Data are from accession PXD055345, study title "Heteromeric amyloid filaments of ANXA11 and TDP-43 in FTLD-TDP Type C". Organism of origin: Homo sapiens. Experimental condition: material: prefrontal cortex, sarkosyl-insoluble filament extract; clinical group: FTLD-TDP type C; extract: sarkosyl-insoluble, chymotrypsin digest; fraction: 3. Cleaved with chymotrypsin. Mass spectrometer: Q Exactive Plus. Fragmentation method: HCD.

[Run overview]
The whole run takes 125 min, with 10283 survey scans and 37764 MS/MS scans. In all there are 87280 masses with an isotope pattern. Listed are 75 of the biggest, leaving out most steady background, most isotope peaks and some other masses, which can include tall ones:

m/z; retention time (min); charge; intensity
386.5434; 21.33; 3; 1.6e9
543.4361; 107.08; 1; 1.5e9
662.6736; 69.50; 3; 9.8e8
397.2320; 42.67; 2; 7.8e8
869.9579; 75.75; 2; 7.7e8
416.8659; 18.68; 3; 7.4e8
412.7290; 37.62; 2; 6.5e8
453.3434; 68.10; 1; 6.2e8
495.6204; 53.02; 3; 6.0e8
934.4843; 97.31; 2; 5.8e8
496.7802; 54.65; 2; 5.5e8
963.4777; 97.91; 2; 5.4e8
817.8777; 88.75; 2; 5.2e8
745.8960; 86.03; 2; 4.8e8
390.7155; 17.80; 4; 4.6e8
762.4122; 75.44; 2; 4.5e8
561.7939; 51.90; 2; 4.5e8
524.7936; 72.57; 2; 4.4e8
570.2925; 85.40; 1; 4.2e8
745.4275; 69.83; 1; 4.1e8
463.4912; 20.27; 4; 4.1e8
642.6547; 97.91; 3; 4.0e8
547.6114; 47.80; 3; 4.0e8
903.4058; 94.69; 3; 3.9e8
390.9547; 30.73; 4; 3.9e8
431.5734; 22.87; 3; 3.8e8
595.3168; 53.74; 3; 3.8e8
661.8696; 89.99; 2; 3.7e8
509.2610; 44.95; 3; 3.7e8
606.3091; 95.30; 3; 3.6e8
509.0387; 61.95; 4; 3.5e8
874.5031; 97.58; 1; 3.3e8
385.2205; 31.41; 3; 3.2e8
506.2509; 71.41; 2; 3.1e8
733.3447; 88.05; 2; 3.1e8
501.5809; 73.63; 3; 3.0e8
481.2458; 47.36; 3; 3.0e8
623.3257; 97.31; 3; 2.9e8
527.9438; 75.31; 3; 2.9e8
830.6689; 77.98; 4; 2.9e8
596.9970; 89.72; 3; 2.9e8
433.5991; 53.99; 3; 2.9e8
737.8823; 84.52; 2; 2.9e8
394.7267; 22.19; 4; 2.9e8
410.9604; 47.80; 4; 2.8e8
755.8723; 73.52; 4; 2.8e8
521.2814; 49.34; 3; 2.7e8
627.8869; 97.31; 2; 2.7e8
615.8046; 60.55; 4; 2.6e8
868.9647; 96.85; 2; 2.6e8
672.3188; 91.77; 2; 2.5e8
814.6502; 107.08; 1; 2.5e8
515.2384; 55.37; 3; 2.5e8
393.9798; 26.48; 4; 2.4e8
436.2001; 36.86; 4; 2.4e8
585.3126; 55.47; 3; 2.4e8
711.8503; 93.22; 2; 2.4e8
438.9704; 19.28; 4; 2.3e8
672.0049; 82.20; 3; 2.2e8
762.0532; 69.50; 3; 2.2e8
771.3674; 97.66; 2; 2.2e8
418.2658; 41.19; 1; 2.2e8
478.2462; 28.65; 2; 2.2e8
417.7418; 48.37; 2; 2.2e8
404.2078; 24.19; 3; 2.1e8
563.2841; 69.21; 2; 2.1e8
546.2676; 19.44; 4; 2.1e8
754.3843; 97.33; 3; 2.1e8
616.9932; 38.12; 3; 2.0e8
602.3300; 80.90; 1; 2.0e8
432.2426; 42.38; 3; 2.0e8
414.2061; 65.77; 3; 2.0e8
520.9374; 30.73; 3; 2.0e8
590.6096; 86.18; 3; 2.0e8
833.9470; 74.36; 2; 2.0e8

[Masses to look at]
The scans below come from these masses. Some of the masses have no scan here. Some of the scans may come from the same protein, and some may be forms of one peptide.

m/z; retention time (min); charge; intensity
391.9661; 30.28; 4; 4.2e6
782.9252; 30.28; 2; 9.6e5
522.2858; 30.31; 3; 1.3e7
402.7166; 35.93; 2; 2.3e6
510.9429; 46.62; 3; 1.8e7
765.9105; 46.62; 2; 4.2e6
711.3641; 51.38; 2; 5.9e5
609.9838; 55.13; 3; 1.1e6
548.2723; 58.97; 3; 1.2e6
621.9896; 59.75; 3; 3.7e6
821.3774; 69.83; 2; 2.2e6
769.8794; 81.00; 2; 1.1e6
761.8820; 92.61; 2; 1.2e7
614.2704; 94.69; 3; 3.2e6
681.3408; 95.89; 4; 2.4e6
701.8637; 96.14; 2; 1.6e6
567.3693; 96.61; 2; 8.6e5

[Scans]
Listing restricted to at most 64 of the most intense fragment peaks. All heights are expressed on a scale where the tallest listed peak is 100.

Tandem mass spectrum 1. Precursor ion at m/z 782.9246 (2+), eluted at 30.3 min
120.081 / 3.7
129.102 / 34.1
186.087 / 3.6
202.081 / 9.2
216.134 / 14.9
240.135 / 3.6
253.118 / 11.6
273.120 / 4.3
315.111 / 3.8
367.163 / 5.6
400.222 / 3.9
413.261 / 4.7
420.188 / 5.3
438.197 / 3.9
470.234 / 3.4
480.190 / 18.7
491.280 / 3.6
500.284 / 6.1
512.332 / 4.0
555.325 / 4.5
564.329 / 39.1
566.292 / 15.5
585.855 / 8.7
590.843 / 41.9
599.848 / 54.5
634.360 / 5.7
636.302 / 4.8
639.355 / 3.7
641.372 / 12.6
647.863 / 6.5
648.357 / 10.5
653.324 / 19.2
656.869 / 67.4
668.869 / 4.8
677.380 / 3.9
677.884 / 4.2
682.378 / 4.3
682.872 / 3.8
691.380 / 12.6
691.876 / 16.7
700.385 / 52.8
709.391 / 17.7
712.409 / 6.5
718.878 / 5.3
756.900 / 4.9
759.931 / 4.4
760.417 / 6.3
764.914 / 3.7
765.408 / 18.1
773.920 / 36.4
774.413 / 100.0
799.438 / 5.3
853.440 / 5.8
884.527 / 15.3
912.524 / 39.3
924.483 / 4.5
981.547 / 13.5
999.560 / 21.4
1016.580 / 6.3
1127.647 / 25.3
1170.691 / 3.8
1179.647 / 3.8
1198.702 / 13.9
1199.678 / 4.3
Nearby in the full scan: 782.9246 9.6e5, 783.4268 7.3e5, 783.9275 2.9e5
Sequence: KQRVEASISKANSF
Conf.: firm, 99%
Assignments: 120.08 immonium F | 186.09 int. AN | 202.08 int. NS | 216.13 int. SK | 240.14 b2-NH3+ | 253.12 y2+ | 273.12 int. ANS | 367.16 y3+ | 400.22 b7++ | 413.26 b3+ | 420.19 y4-H2O+ | 438.20 y4+ | 491.28 b9-H2O++ | 500.28 b9++ | 512.33 b4+ | 555.33 b10-H2O++ | 564.33 b10++ | 566.29 y5+ | 590.84 b11-H2O++ | 599.85 b11++ | 636.30 y6-NH3+ | 641.37 b5+ | 647.86 b12-H2O++ | 648.36 b12-NH3++ | 653.32 y6+ | 656.87 b12++ | 691.38 b13-H2O++ | 691.88 b13-NH3++ | 700.39 b13++ | 712.41 b6+ | 718.88 y13++ | 773.92 precursor-H2O++ | 774.41 precursor-NH3++ | 799.44 b7+ | 853.44 y8+ | 884.53 a8+ | 912.52 b8+ | 924.48 y9+ | 981.55 b9-H2O+ | 999.56 b9+ | 1127.65 b10+

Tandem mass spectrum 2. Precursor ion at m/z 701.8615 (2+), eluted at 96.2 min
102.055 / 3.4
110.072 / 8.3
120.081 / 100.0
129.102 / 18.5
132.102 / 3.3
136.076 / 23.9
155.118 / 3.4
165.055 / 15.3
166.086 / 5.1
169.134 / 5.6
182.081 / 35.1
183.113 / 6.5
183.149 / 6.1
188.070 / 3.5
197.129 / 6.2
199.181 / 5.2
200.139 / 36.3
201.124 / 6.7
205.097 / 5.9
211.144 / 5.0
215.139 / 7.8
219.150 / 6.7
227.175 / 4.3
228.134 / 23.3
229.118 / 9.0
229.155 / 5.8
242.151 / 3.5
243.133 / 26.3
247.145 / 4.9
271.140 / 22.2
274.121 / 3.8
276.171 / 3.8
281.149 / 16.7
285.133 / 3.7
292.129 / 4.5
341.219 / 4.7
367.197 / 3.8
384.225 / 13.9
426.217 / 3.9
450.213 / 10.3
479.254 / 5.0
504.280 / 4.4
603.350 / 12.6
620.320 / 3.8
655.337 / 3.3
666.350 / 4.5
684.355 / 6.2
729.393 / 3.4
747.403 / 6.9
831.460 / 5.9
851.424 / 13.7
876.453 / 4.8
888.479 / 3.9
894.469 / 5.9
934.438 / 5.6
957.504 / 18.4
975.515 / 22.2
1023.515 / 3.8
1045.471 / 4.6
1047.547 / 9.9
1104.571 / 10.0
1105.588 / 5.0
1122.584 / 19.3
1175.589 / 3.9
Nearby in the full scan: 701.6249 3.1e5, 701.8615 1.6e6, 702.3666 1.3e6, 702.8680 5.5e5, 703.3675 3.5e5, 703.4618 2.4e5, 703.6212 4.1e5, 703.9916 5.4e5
Sequence: LDFKVVEGSFVY
Conf.: good, 90%
Assignments: 102.06 immonium E | 120.08 immonium F | 136.08 immonium Y | 182.08 y1+ | 201.12 a2+ | 219.15 int. FV-CO | 229.12 b2+ | 247.15 int. FV | 276.17 int. FK | 281.15 y2+ | 292.13 int. GSF | 479.25 b9-H2O++ | 504.28 b4+ | 603.35 b5+ | 831.46 b7+ | 888.48 b8+ | 957.50 b9-H2O+ | 975.52 b9+ | 1104.57 b10-H2O+ | 1122.58 b10+

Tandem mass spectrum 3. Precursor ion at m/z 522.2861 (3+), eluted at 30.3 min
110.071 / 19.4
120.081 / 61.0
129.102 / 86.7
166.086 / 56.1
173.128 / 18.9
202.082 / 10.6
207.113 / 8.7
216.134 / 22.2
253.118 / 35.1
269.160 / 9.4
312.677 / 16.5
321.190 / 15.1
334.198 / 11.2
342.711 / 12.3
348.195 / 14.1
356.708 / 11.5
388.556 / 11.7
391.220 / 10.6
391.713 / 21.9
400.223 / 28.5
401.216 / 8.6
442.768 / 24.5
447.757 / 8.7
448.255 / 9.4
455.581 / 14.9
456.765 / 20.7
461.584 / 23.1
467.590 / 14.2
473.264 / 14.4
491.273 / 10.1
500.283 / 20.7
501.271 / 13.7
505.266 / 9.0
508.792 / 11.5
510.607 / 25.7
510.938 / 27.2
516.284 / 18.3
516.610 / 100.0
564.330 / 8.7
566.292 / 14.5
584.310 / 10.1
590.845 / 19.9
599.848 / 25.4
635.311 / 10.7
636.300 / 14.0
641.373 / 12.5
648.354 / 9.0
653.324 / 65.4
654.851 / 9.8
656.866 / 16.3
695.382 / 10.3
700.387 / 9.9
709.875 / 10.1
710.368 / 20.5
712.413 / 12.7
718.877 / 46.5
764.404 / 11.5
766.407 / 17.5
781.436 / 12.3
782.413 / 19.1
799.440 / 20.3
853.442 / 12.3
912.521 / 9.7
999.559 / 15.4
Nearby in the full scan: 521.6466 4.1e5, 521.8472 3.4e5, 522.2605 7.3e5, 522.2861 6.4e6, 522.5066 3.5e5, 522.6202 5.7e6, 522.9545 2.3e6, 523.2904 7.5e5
The same neutral mass as scan 1, in a different charge state and at about the same time. The peaks in common include scan 1's b11++, b12++, b13++, y2+, y5+, y6+, y8+ and y13++.
Sequence: KQRVEASISKANSF
Conf.: firm, 99%
Assignments: 120.08 b2-H2O++ | 166.09 y1+ | 202.08 int. NS | 216.13 int. SK | 253.12 y2+ | 312.68 b5-NH3++ | 321.19 b5++ | 348.20 b6-NH3++ | 356.71 b6++ | 391.22 b7-H2O++ | 391.71 b7-NH3++ | 400.22 b7++ | 401.22 int. SKAN | 447.76 b8-H2O++ | 448.26 b8-NH3++ | 456.77 b8++ | 491.27 b9-H2O++ | 500.28 b9++ | 516.28 precursor-H2O+++ | 516.61 precursor-NH3+++ | 564.33 b10++ | 566.29 y5+ | 590.85 b11-H2O++ | 599.85 b11++ | 635.31 y6-H2O+ | 636.30 y6-NH3+ | 641.37 b5+ | 648.35 b12-NH3++ | 653.32 y6+ | 654.85 y12++ | 656.87 b12++ | 695.38 b6-NH3+ | 700.39 b13++ | 709.88 y13-H2O++ | 710.37 y13-NH3++ | 712.41 b6+ | 718.88 y13++ | 766.41 y7+ | 781.44 b7-H2O+ | 782.41 b7-NH3+ | 799.44 b7+ | 853.44 y8+ | 912.52 b8+ | 999.56 b9+

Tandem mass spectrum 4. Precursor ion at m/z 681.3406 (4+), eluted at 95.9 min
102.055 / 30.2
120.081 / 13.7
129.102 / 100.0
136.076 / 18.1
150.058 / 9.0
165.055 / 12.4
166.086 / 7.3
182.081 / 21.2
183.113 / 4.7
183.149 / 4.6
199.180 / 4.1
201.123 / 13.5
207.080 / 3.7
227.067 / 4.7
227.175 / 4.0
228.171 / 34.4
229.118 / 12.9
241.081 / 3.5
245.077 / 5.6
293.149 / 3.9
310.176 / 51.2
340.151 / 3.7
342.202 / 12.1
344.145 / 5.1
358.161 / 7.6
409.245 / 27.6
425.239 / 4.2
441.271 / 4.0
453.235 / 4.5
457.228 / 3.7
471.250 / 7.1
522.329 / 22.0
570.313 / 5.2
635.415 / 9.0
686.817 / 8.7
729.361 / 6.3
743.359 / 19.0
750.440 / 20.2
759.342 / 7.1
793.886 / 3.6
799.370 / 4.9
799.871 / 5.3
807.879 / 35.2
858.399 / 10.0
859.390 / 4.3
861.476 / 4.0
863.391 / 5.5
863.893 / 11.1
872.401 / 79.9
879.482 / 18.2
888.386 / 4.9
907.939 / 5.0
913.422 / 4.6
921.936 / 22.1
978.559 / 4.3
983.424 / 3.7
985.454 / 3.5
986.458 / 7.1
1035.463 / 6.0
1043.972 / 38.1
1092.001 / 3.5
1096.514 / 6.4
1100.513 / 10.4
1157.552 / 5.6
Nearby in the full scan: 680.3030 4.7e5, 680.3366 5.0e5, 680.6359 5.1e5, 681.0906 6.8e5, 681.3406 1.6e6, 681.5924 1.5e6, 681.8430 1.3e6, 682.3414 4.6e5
Sequence: VKENQQEEARC[Carbamidomethyl]LEEVEDLIVKY as its M+1 isotope
Conf.: firm, 98%
Assignments: 102.06 immonium E | 136.08 immonium Y | 182.08 y1+ | 199.18 int. LI-CO | 201.12 int. EV-CO | 227.07 int. ED-H2O | 227.18 int. LI | 228.17 b2+ | 229.12 int. EV | 245.08 int. ED | 293.15 y2-NH3+ | 310.18 y2+ | 340.15 int. EEV-H2O | 342.20 int. DLI | 344.15 int. VED | 358.16 int. EEV | 409.25 y3+ | 441.27 int. DLIV | 457.23 int. VEDL | 522.33 y4+ | 635.42 y5+ | 686.82 b11++ | 743.36 b12++ | 750.44 y6+ | 799.37 b13-NH3++ | 799.87 b13-NH3++ isotope | 807.88 b13++ | 861.48 y7-H2O+ | 863.39 b14-H2O++ | 863.89 b14-NH3++ | 872.40 b14++ | 879.48 y7+ | 913.42 b15-NH3++ | 921.94 b15++ | 978.56 y8+ | 985.45 b8+ | 986.46 b16++ | 1035.46 b17-NH3++ | 1043.97 b17++ | 1092.00 b18-NH3++ | 1100.51 b18++

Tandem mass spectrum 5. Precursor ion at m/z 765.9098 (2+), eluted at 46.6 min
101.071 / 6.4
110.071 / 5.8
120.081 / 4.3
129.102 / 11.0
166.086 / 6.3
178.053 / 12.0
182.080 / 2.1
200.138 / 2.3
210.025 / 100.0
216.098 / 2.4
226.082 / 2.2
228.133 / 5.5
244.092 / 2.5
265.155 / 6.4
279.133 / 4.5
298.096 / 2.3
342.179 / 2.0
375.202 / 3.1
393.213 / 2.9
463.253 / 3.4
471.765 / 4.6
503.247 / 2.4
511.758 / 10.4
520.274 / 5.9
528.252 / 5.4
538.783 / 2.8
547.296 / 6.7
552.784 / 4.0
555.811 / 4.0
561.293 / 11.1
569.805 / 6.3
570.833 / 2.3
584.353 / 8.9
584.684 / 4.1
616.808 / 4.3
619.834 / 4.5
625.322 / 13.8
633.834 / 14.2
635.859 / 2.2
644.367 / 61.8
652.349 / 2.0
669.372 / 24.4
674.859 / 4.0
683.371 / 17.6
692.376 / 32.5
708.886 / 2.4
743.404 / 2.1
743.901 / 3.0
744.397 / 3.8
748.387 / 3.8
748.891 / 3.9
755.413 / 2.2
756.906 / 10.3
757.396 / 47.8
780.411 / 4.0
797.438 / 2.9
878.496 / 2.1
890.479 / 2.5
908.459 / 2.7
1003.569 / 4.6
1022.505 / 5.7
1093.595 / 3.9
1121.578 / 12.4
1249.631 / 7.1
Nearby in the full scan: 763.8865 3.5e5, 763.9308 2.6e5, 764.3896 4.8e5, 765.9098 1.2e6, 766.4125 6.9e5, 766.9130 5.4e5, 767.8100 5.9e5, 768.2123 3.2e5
Sequence: NEQRIRQNVQVF
Conf.: firm, 99%
Assignments: 101.07 immonium Q | 120.08 immonium F | 166.09 y1+ | 200.14 int. VQ-CO | 216.10 a2+ | 226.08 b2-H2O+ | 228.13 int. VQ | 244.09 b2+ | 265.16 y2+ | 342.18 int. QNV | 375.20 y3-H2O+ | 393.21 y3+ | 463.25 b7++ | 511.76 b8-NH3++ | 520.27 b8++ | 528.25 b4+ | 561.29 b9-NH3++ | 569.81 b9++ | 625.32 b10-NH3++ | 633.83 b10++ | 635.86 y10-NH3++ | 644.37 y10++ | 674.86 b11-NH3++ | 683.37 b11++ | 708.89 y11++ | 756.91 precursor-H2O++ | 757.40 precursor-NH3++ | 780.41 b6-NH3+ | 797.44 b6+ | 890.48 y7+ | 1003.57 y8+ | 1022.51 b8-NH3+ | 1121.58 b9-NH3+ | 1249.63 b10-NH3+

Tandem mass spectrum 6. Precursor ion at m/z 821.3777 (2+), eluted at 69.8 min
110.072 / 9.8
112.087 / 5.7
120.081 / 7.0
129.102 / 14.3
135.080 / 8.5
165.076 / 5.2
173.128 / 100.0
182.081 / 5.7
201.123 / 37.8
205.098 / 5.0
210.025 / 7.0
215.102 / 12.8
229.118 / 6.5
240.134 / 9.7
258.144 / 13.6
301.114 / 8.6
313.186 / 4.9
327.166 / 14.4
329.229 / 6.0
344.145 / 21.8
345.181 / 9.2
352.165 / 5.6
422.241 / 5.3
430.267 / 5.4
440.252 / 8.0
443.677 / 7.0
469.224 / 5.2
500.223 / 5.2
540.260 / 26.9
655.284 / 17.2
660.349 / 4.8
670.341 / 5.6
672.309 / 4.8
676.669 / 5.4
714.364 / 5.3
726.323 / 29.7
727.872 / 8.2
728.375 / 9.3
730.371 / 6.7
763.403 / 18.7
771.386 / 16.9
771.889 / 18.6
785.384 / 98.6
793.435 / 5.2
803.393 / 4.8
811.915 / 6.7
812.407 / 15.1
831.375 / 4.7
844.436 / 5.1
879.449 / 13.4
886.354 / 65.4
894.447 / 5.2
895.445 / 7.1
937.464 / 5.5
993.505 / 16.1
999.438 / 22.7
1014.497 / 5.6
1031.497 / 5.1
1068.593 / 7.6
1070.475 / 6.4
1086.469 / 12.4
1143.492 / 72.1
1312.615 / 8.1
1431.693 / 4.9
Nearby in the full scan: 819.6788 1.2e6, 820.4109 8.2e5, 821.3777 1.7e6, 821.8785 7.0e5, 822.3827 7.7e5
Sequence: VDEVQTGGGC[Carbamidomethyl]TGKFW as its M+1 isotope
Conf.: fair, 70%
Assignments: 120.08 immonium F | 205.10 y1+ | 215.10 b2+ | 344.15 b3+ | 352.17 y2+ | 655.28 b6-NH3+ | 672.31 b6+ | 1070.48 y10+

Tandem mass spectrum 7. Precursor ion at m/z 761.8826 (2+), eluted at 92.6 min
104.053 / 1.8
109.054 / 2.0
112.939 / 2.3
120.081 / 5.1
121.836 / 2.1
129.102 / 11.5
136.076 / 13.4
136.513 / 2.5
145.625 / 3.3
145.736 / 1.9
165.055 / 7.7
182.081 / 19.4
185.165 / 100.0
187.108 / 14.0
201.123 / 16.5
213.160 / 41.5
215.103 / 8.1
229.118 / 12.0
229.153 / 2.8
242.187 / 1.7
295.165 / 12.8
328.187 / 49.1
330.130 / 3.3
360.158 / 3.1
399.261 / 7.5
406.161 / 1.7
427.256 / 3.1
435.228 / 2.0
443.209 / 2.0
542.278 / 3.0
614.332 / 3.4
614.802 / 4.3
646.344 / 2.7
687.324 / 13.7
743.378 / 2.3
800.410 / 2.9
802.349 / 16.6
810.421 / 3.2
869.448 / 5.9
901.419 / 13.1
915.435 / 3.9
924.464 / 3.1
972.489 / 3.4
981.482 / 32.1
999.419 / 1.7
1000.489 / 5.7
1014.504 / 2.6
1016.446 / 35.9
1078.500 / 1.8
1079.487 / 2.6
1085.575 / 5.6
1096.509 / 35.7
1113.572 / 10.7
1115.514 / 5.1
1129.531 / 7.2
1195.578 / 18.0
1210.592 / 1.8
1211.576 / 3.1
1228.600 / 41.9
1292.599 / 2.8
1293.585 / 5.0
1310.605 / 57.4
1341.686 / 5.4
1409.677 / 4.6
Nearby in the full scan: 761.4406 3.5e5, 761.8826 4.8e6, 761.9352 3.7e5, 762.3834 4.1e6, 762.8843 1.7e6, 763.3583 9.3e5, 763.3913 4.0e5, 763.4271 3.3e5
Sequence: LVDVDGNRMLDLY
Conf.: firm, 99%
Assignments: 104.05 immonium M | 136.08 immonium Y | 182.08 y1+ | 185.17 a2+ | 187.11 int. VD-CO | 201.12 int. LD-CO | 213.16 b2+ | 215.10 int. VD | 229.12 int. LD | 295.17 y2+ | 328.19 b3+ | 330.13 int. DVD | 360.16 int. MLD | 399.26 a4+ | 427.26 b4+ | 435.23 b8++ | 542.28 b5+ | 614.80 b11++ | 810.42 y6+ | 869.45 b8+ | 924.46 y7+ | 972.49 a9+ | 981.48 y8+ | 1000.49 b9+ | 1078.50 y9-H2O+ | 1079.49 y9-NH3+ | 1085.58 a10+ | 1096.51 y9+ | 1113.57 b10+ | 1195.58 y10+ | 1210.59 b11-H2O+ | 1211.58 b11-NH3+ | 1228.60 b11+ | 1292.60 y11-H2O+ | 1293.59 y11-NH3+ | 1310.61 y11+ | 1341.69 b12+ | 1409.68 y12+

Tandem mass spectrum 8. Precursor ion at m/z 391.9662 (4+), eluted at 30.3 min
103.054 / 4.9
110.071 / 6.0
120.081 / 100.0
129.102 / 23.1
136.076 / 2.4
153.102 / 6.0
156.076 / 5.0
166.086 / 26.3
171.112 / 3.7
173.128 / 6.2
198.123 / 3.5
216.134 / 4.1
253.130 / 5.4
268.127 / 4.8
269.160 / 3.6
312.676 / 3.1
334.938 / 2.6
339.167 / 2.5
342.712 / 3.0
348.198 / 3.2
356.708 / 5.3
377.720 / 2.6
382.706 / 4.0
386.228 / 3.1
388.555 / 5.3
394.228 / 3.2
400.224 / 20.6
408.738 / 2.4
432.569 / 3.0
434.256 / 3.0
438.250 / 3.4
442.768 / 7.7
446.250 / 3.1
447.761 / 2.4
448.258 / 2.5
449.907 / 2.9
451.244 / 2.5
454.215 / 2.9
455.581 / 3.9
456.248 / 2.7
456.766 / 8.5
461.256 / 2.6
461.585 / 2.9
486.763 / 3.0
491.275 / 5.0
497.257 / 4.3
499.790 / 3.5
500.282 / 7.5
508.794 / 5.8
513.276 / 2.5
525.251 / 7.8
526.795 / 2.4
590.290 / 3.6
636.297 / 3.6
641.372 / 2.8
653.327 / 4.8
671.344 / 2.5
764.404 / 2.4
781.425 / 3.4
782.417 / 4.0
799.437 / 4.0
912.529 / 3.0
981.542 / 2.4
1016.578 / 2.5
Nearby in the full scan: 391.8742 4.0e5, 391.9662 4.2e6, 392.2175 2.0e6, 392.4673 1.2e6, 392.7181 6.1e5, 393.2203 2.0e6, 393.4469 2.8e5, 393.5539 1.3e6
The same neutral mass as scan 3, at another charge and at about the same time. Recurring here: that scan's b6++, b7+, b7++, b8+, b8++, b9++, y1+ and y6+.
Sequence: KQRVEASISKANSF
Conf.: firm, 99%
Assignments: 120.08 b2-H2O++ | 166.09 y1+ | 198.12 int. SK-H2O | 216.13 int. SK | 312.68 b5-NH3++ | 348.20 b6-NH3++ | 356.71 b6++ | 400.22 b7++ | 438.25 b12+++ | 447.76 b8-H2O++ | 456.77 b8++ | 491.28 b9-H2O++ | 500.28 b9++ | 513.28 int. QRVE | 636.30 y6-NH3+ | 641.37 b5+ | 653.33 y6+ | 781.43 b7-H2O+ | 782.42 b7-NH3+ | 799.44 b7+ | 912.53 b8+ | 981.54 b9-H2O+

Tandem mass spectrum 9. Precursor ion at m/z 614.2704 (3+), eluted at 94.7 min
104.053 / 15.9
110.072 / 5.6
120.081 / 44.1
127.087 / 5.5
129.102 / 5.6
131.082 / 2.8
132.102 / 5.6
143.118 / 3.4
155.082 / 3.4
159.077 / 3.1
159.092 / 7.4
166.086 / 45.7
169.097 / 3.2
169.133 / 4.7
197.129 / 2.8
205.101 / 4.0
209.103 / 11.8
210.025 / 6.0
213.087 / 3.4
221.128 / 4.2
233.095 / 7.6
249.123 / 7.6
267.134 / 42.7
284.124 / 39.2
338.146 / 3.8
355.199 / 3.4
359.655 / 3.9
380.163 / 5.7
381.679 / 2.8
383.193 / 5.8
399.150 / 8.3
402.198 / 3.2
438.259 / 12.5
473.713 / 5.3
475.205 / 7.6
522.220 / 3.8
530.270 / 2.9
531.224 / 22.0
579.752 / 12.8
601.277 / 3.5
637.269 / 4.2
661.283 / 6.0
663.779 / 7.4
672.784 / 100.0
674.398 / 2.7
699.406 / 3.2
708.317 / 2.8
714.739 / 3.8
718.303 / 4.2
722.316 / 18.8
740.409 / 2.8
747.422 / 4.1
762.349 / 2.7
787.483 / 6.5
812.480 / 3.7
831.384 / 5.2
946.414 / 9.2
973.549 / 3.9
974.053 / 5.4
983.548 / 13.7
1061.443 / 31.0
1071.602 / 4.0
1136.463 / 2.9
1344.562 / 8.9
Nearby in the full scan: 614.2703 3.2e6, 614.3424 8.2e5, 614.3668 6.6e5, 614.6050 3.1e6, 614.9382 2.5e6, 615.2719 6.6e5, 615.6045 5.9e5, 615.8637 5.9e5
Sequence: AHEHWGLDDPADVMTF
Conf.: firm, 99%
Assignments: 104.05 immonium M | 110.07 immonium H | 120.08 immonium F | 159.09 immonium W | 166.09 y1+ | 169.10 int. PA | 205.10 int. MT-CO | 209.10 b2+ | 213.09 int. DP | 233.10 int. MT | 249.12 y2-H2O+ | 267.13 y2+ | 284.12 int. DPA | 338.15 b3+ | 359.66 b6++ | 380.16 y3-H2O+ | 383.19 int. PADV | 399.15 int. DDPA | 473.71 b8++ | 475.21 b4+ | 522.22 b9-H2O++ | 531.22 b9++ | 579.75 b10++ | 661.28 b5+ | 663.78 b12-H2O++ | 672.78 b12++ | 718.30 b6+ | 722.32 b13++ | 762.35 y7-H2O+ | 831.38 b7+ | 946.41 b8+ | 1061.44 b9+ | 1344.56 b12+

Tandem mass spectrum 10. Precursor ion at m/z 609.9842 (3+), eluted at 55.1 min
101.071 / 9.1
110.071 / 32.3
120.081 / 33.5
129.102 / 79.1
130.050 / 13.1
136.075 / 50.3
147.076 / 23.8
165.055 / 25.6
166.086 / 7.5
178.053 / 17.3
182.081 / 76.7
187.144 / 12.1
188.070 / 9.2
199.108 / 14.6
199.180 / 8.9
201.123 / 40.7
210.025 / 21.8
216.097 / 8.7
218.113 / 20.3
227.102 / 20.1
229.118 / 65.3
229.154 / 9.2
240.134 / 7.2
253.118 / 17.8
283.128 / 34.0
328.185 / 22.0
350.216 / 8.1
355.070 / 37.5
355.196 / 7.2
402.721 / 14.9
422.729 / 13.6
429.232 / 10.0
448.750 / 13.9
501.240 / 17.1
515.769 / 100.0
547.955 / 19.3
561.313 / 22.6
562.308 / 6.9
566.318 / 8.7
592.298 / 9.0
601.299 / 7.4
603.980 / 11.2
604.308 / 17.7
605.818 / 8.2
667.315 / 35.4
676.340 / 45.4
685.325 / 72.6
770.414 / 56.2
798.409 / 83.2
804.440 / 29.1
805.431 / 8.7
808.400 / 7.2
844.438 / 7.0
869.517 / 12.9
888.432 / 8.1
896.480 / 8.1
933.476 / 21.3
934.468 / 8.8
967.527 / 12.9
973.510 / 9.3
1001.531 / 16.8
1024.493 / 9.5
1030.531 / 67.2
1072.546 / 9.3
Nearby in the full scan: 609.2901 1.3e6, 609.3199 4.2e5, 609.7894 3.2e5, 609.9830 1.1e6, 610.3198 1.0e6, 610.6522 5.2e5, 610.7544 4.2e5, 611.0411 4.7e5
Sequence: REQSPSLPEKDTVRW
Conf.: firm, 99%
Assignments: 101.07 immonium Q | 355.20 int. PEK | 402.72 y6++ | 501.24 b4+ | 515.77 y8++ | 561.31 y4+ | 603.98 precursor-H2O+++ | 604.31 precursor-NH3+++ | 667.32 b6-H2O+ | 676.34 y5+ | 685.33 b6+ | 770.41 a7+ | 798.41 b7+ | 804.44 y6+ | 933.48 y7+ | 1030.53 y8+

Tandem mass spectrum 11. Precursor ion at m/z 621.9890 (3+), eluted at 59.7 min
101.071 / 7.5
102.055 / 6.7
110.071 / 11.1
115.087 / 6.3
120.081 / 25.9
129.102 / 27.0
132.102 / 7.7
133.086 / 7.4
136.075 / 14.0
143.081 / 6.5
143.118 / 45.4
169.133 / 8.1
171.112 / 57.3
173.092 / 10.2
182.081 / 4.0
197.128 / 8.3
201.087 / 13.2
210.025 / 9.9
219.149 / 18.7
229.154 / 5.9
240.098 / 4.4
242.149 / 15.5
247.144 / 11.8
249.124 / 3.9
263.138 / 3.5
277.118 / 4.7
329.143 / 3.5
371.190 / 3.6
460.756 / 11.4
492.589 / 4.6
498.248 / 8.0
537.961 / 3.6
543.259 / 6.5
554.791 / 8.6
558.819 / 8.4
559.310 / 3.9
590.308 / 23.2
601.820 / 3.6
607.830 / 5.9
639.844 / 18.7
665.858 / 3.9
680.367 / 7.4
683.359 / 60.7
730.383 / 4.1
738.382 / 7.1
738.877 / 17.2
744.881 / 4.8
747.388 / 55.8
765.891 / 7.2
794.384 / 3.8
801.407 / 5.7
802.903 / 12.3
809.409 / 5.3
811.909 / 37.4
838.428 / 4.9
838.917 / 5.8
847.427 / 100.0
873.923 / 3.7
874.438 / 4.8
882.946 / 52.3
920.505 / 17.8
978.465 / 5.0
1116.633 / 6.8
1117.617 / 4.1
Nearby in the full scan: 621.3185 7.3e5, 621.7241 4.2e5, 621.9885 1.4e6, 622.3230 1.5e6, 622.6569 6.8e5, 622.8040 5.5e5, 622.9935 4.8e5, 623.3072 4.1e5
Sequence: VAAEQSVALGEEVRRSY
Conf.: firm, 99%
Assignments: 101.07 immonium Q | 102.06 immonium E | 115.09 int. AA-CO | 136.08 immonium Y | 143.08 int. AA | 143.12 a2+ | 171.11 b2+ | 173.09 int. AE-CO | 182.08 y1+ | 201.09 int. AE | 242.15 b3+ | 329.14 int. AEQ | 371.19 b4+ | 498.25 y8++ | 554.79 y9++ | 590.31 y10++ | 639.84 y11++ | 683.36 y12++ | 738.38 b8-H2O+ | 738.88 y13-NH3++ | 747.39 y13++ | 802.90 y14-H2O++ | 811.91 y14++ | 838.43 y15-H2O++ | 838.92 y15-NH3++ | 847.43 y15++ | 874.44 y16-NH3++ | 882.95 y16++ | 978.47 y8-NH3+

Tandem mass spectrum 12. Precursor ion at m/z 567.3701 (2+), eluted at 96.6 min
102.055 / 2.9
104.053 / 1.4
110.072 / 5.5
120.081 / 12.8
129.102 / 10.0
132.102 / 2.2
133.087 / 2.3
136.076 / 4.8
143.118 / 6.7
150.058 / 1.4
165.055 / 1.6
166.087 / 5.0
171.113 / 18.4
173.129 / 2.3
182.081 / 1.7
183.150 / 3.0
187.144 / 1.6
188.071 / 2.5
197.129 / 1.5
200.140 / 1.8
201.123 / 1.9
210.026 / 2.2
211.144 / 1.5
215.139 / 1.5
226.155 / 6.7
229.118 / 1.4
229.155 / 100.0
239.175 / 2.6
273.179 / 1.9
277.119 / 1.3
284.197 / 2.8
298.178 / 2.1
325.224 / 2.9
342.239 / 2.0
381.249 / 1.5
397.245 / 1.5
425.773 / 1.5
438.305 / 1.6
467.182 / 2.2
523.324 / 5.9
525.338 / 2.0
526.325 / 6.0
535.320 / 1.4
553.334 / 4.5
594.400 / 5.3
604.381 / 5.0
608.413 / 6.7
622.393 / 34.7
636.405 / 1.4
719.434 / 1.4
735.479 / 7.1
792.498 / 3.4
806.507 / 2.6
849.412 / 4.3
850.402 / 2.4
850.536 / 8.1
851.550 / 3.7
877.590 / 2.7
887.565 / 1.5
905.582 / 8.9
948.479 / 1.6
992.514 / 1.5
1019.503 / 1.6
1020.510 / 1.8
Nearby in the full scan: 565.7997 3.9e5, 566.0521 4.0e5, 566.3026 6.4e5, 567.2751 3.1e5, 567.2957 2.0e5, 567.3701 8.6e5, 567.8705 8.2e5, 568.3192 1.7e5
Sequence: VALPKVPSLPL
Conf.: firm, 99%
Assignments: 132.10 y1+ | 143.12 a2+ | 171.11 b2+ | 173.13 int. SL-CO | 197.13 int. VP | 201.12 int. SL | 211.14 y2-H2O+ | 226.16 int. PK | 229.16 y2+ | 284.20 b3+ | 298.18 int. PSL | 325.22 int. PKV | 342.24 y3+ | 381.25 b4+ | 397.25 int. VPSL | 425.77 y8++ | 438.31 int. LPKV | 526.33 y5+ | 608.41 b6+ | 622.39 int. PKVPSL | 735.48 y7-H2O+ | 792.50 b8+ | 850.54 y8+ | 877.59 a9+ | 887.57 b9-H2O+ | 905.58 b9+

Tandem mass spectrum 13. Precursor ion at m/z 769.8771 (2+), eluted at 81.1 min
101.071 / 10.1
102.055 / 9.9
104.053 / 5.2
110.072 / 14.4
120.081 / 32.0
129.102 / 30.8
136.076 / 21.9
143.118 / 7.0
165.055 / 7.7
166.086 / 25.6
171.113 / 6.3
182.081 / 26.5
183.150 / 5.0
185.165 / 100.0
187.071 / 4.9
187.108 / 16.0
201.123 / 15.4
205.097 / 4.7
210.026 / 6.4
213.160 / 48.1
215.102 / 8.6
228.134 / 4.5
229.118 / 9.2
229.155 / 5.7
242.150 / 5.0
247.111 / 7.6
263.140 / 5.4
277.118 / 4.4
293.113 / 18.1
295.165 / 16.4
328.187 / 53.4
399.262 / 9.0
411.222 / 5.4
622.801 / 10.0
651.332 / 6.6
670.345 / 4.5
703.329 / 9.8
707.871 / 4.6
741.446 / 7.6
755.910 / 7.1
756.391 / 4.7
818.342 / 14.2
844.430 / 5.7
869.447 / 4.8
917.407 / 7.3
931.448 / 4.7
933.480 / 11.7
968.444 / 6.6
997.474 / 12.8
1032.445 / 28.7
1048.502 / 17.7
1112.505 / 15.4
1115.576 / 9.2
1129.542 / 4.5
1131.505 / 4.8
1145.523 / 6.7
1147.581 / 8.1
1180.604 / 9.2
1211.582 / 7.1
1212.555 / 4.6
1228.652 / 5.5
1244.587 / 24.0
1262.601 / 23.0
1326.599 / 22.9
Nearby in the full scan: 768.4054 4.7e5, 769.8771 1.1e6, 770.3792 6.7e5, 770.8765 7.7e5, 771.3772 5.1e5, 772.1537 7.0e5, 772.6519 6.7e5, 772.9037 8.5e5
Relative to scan 7, the neutral mass is about 15.99 Da heavier. Recurring here: that scan's b2+, b3+, b8+, y1+ and y2+. Shifted by that mass, divided by the ion's charge: that scan's b11+ to 1244.59, b11++ to 622.80, y8+ to 997.47, y9+ to 1112.51, y10+ to 1211.58.
Sequence: LVDVDGNRM[Oxidation]LDLY
Conf.: firm, 99%
Assignments: 104.05 immonium M | 136.08 immonium Y | 182.08 y1+ | 185.17 a2+ | 187.11 int. VD-CO | 201.12 int. LD-CO | 213.16 b2+ | 215.10 int. VD | 229.12 int. LD | 295.17 y2+ | 328.19 b3+ | 622.80 b11++ | 869.45 b8+ | 933.48 y8-CH4SO+ | 997.47 y8+ | 1048.50 y9-CH4SO+ | 1112.51 y9+ | 1147.58 y10-CH4SO+ | 1211.58 y10+ | 1244.59 b11+ | 1262.60 y11-CH4SO+ | 1326.60 y11+

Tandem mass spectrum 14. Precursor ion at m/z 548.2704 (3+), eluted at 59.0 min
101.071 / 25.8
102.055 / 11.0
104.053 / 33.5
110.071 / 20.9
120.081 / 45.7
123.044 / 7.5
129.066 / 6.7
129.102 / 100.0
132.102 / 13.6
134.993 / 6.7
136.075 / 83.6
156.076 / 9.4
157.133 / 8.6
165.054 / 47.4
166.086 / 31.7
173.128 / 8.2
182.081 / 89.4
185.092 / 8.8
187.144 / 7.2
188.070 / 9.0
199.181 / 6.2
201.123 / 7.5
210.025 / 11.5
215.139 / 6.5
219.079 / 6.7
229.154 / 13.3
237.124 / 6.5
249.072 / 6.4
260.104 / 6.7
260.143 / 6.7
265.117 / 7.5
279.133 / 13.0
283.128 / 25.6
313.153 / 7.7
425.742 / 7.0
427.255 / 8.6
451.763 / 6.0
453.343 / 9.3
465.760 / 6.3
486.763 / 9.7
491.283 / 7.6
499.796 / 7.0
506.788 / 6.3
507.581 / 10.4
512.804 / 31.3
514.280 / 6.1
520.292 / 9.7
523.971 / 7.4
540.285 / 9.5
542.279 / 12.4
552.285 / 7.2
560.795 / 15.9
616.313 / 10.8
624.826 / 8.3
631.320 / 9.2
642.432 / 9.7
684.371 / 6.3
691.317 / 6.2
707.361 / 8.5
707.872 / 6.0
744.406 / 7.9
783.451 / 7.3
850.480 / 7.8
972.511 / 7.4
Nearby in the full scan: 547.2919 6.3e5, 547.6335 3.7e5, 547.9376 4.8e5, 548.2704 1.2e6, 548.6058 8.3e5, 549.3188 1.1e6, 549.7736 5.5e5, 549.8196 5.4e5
Sequence: MKENKILDMQQTY as its M+1 isotope
Conf.: firm, 98%
Assignments: 101.07 immonium Q | 102.06 immonium E | 104.05 immonium M | 136.08 immonium Y | 182.08 y1+ | 260.14 b2+ | 265.12 y2-H2O+ | 283.13 y2+ | 486.76 b8++ | 552.29 b9++ | 616.31 b10++ | 631.32 b5+ | 744.41 b6+ | 972.51 b8+

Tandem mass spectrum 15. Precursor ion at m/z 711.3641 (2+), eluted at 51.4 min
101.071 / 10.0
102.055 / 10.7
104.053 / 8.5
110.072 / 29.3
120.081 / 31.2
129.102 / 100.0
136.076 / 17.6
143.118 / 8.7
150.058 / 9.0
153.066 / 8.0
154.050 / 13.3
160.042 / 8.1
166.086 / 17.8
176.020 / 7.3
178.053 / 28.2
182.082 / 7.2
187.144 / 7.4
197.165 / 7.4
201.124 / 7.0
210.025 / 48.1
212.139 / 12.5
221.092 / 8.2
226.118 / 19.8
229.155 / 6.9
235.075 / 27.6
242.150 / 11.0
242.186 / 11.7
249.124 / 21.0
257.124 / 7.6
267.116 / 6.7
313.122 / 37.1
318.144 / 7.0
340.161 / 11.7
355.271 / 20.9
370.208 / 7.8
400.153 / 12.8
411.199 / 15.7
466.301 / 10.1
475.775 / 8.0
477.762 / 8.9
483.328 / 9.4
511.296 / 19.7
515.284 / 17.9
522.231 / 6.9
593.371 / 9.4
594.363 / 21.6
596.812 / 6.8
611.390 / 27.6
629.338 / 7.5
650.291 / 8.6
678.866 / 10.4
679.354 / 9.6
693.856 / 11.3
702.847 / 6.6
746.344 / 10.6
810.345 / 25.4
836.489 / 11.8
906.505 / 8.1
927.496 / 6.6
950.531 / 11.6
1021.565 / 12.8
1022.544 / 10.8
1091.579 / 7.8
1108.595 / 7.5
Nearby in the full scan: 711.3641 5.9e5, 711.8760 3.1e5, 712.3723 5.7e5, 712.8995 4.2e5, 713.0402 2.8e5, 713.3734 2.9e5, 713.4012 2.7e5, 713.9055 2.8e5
Sequence: KLIQQPQNASM[Oxidation]F as its M+1 isotope
Conf.: good, 90%
Assignments: 101.07 immonium Q | 104.05 immonium M | 120.08 immonium F | 166.09 y1+ | 242.19 b2+ | 249.12 y2-CH4SO+ | 313.12 y2+ | 340.16 int. PQN | 355.27 b3+ | 370.21 int. IQQ | 400.15 y3+ | 411.20 int. PQNA | 466.30 b4-NH3+ | 475.78 b8++ | 483.33 b4+ | 511.30 b9++ | 593.37 b5-H2O+ | 594.36 b5-NH3+ | 611.39 b5+ | 678.87 precursor-CH4SO++ | 746.34 y7-CH4SO+ | 810.35 y7+ | 836.49 b7+ | 950.53 b8+ | 1021.57 b9+ | 1091.58 b10-NH3+ | 1108.60 b10+

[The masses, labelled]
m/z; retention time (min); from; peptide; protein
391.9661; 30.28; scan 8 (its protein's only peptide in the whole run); KQRVEASISKANSF; C4A (rests on one peptide)
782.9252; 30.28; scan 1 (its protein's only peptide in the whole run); KQRVEASISKANSF; C4A (rests on one peptide)
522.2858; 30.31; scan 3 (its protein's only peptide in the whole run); KQRVEASISKANSF; C4A (rests on one peptide)
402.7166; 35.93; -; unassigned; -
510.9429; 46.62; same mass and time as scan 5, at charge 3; NEQRIRQNVQVF; AKR1C1 (or a close relative)
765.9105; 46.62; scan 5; NEQRIRQNVQVF; AKR1C1 (or a close relative)
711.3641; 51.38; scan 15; KLIQQPQNASM[Oxidation]F as its M+1 isotope; ABAT
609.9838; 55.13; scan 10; REQSPSLPEKDTVRW; HSPA12B
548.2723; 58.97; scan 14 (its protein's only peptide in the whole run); MKENKILDMQQTY as its M+1 isotope; ZC3H7B (rests on one peptide)
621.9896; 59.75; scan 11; VAAEQSVALGEEVRRSY; HSPA12B
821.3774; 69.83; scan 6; VDEVQTGGGC[Carbamidomethyl]TGKFW as its M+1 isotope (uncertain); ABAT, if the peptide is right
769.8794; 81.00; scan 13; LVDVDGNRM[Oxidation]LDLY; ABAT
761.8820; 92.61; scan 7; LVDVDGNRMLDLY; ABAT
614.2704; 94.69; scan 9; AHEHWGLDDPADVMTF; ABAT
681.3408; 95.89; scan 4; VKENQQEEARC[Carbamidomethyl]LEEVEDLIVKY as its M+1 isotope; ABAT
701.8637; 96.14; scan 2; LDFKVVEGSFVY; GDI1
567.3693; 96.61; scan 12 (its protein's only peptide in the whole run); VALPKVPSLPL; CADPS2 (rests on one peptide)

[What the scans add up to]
- Scans 4, 7, 9, 13 and 15: 4 peptides of 4-aminobutyrate aminotransferase, mitochondrial (ABAT, P80404). These scans cover residues 85-97, 114-125, 259-280 and 340-355 of its 500 residues. Scan 6 may belong here too.
- Scans 10 and 11: 2 peptides of Heat shock 70 kDa protein 12B (HSPA12B, Q96MM6). These scans cover residues 189-203 and 578-594 of its 686 residues.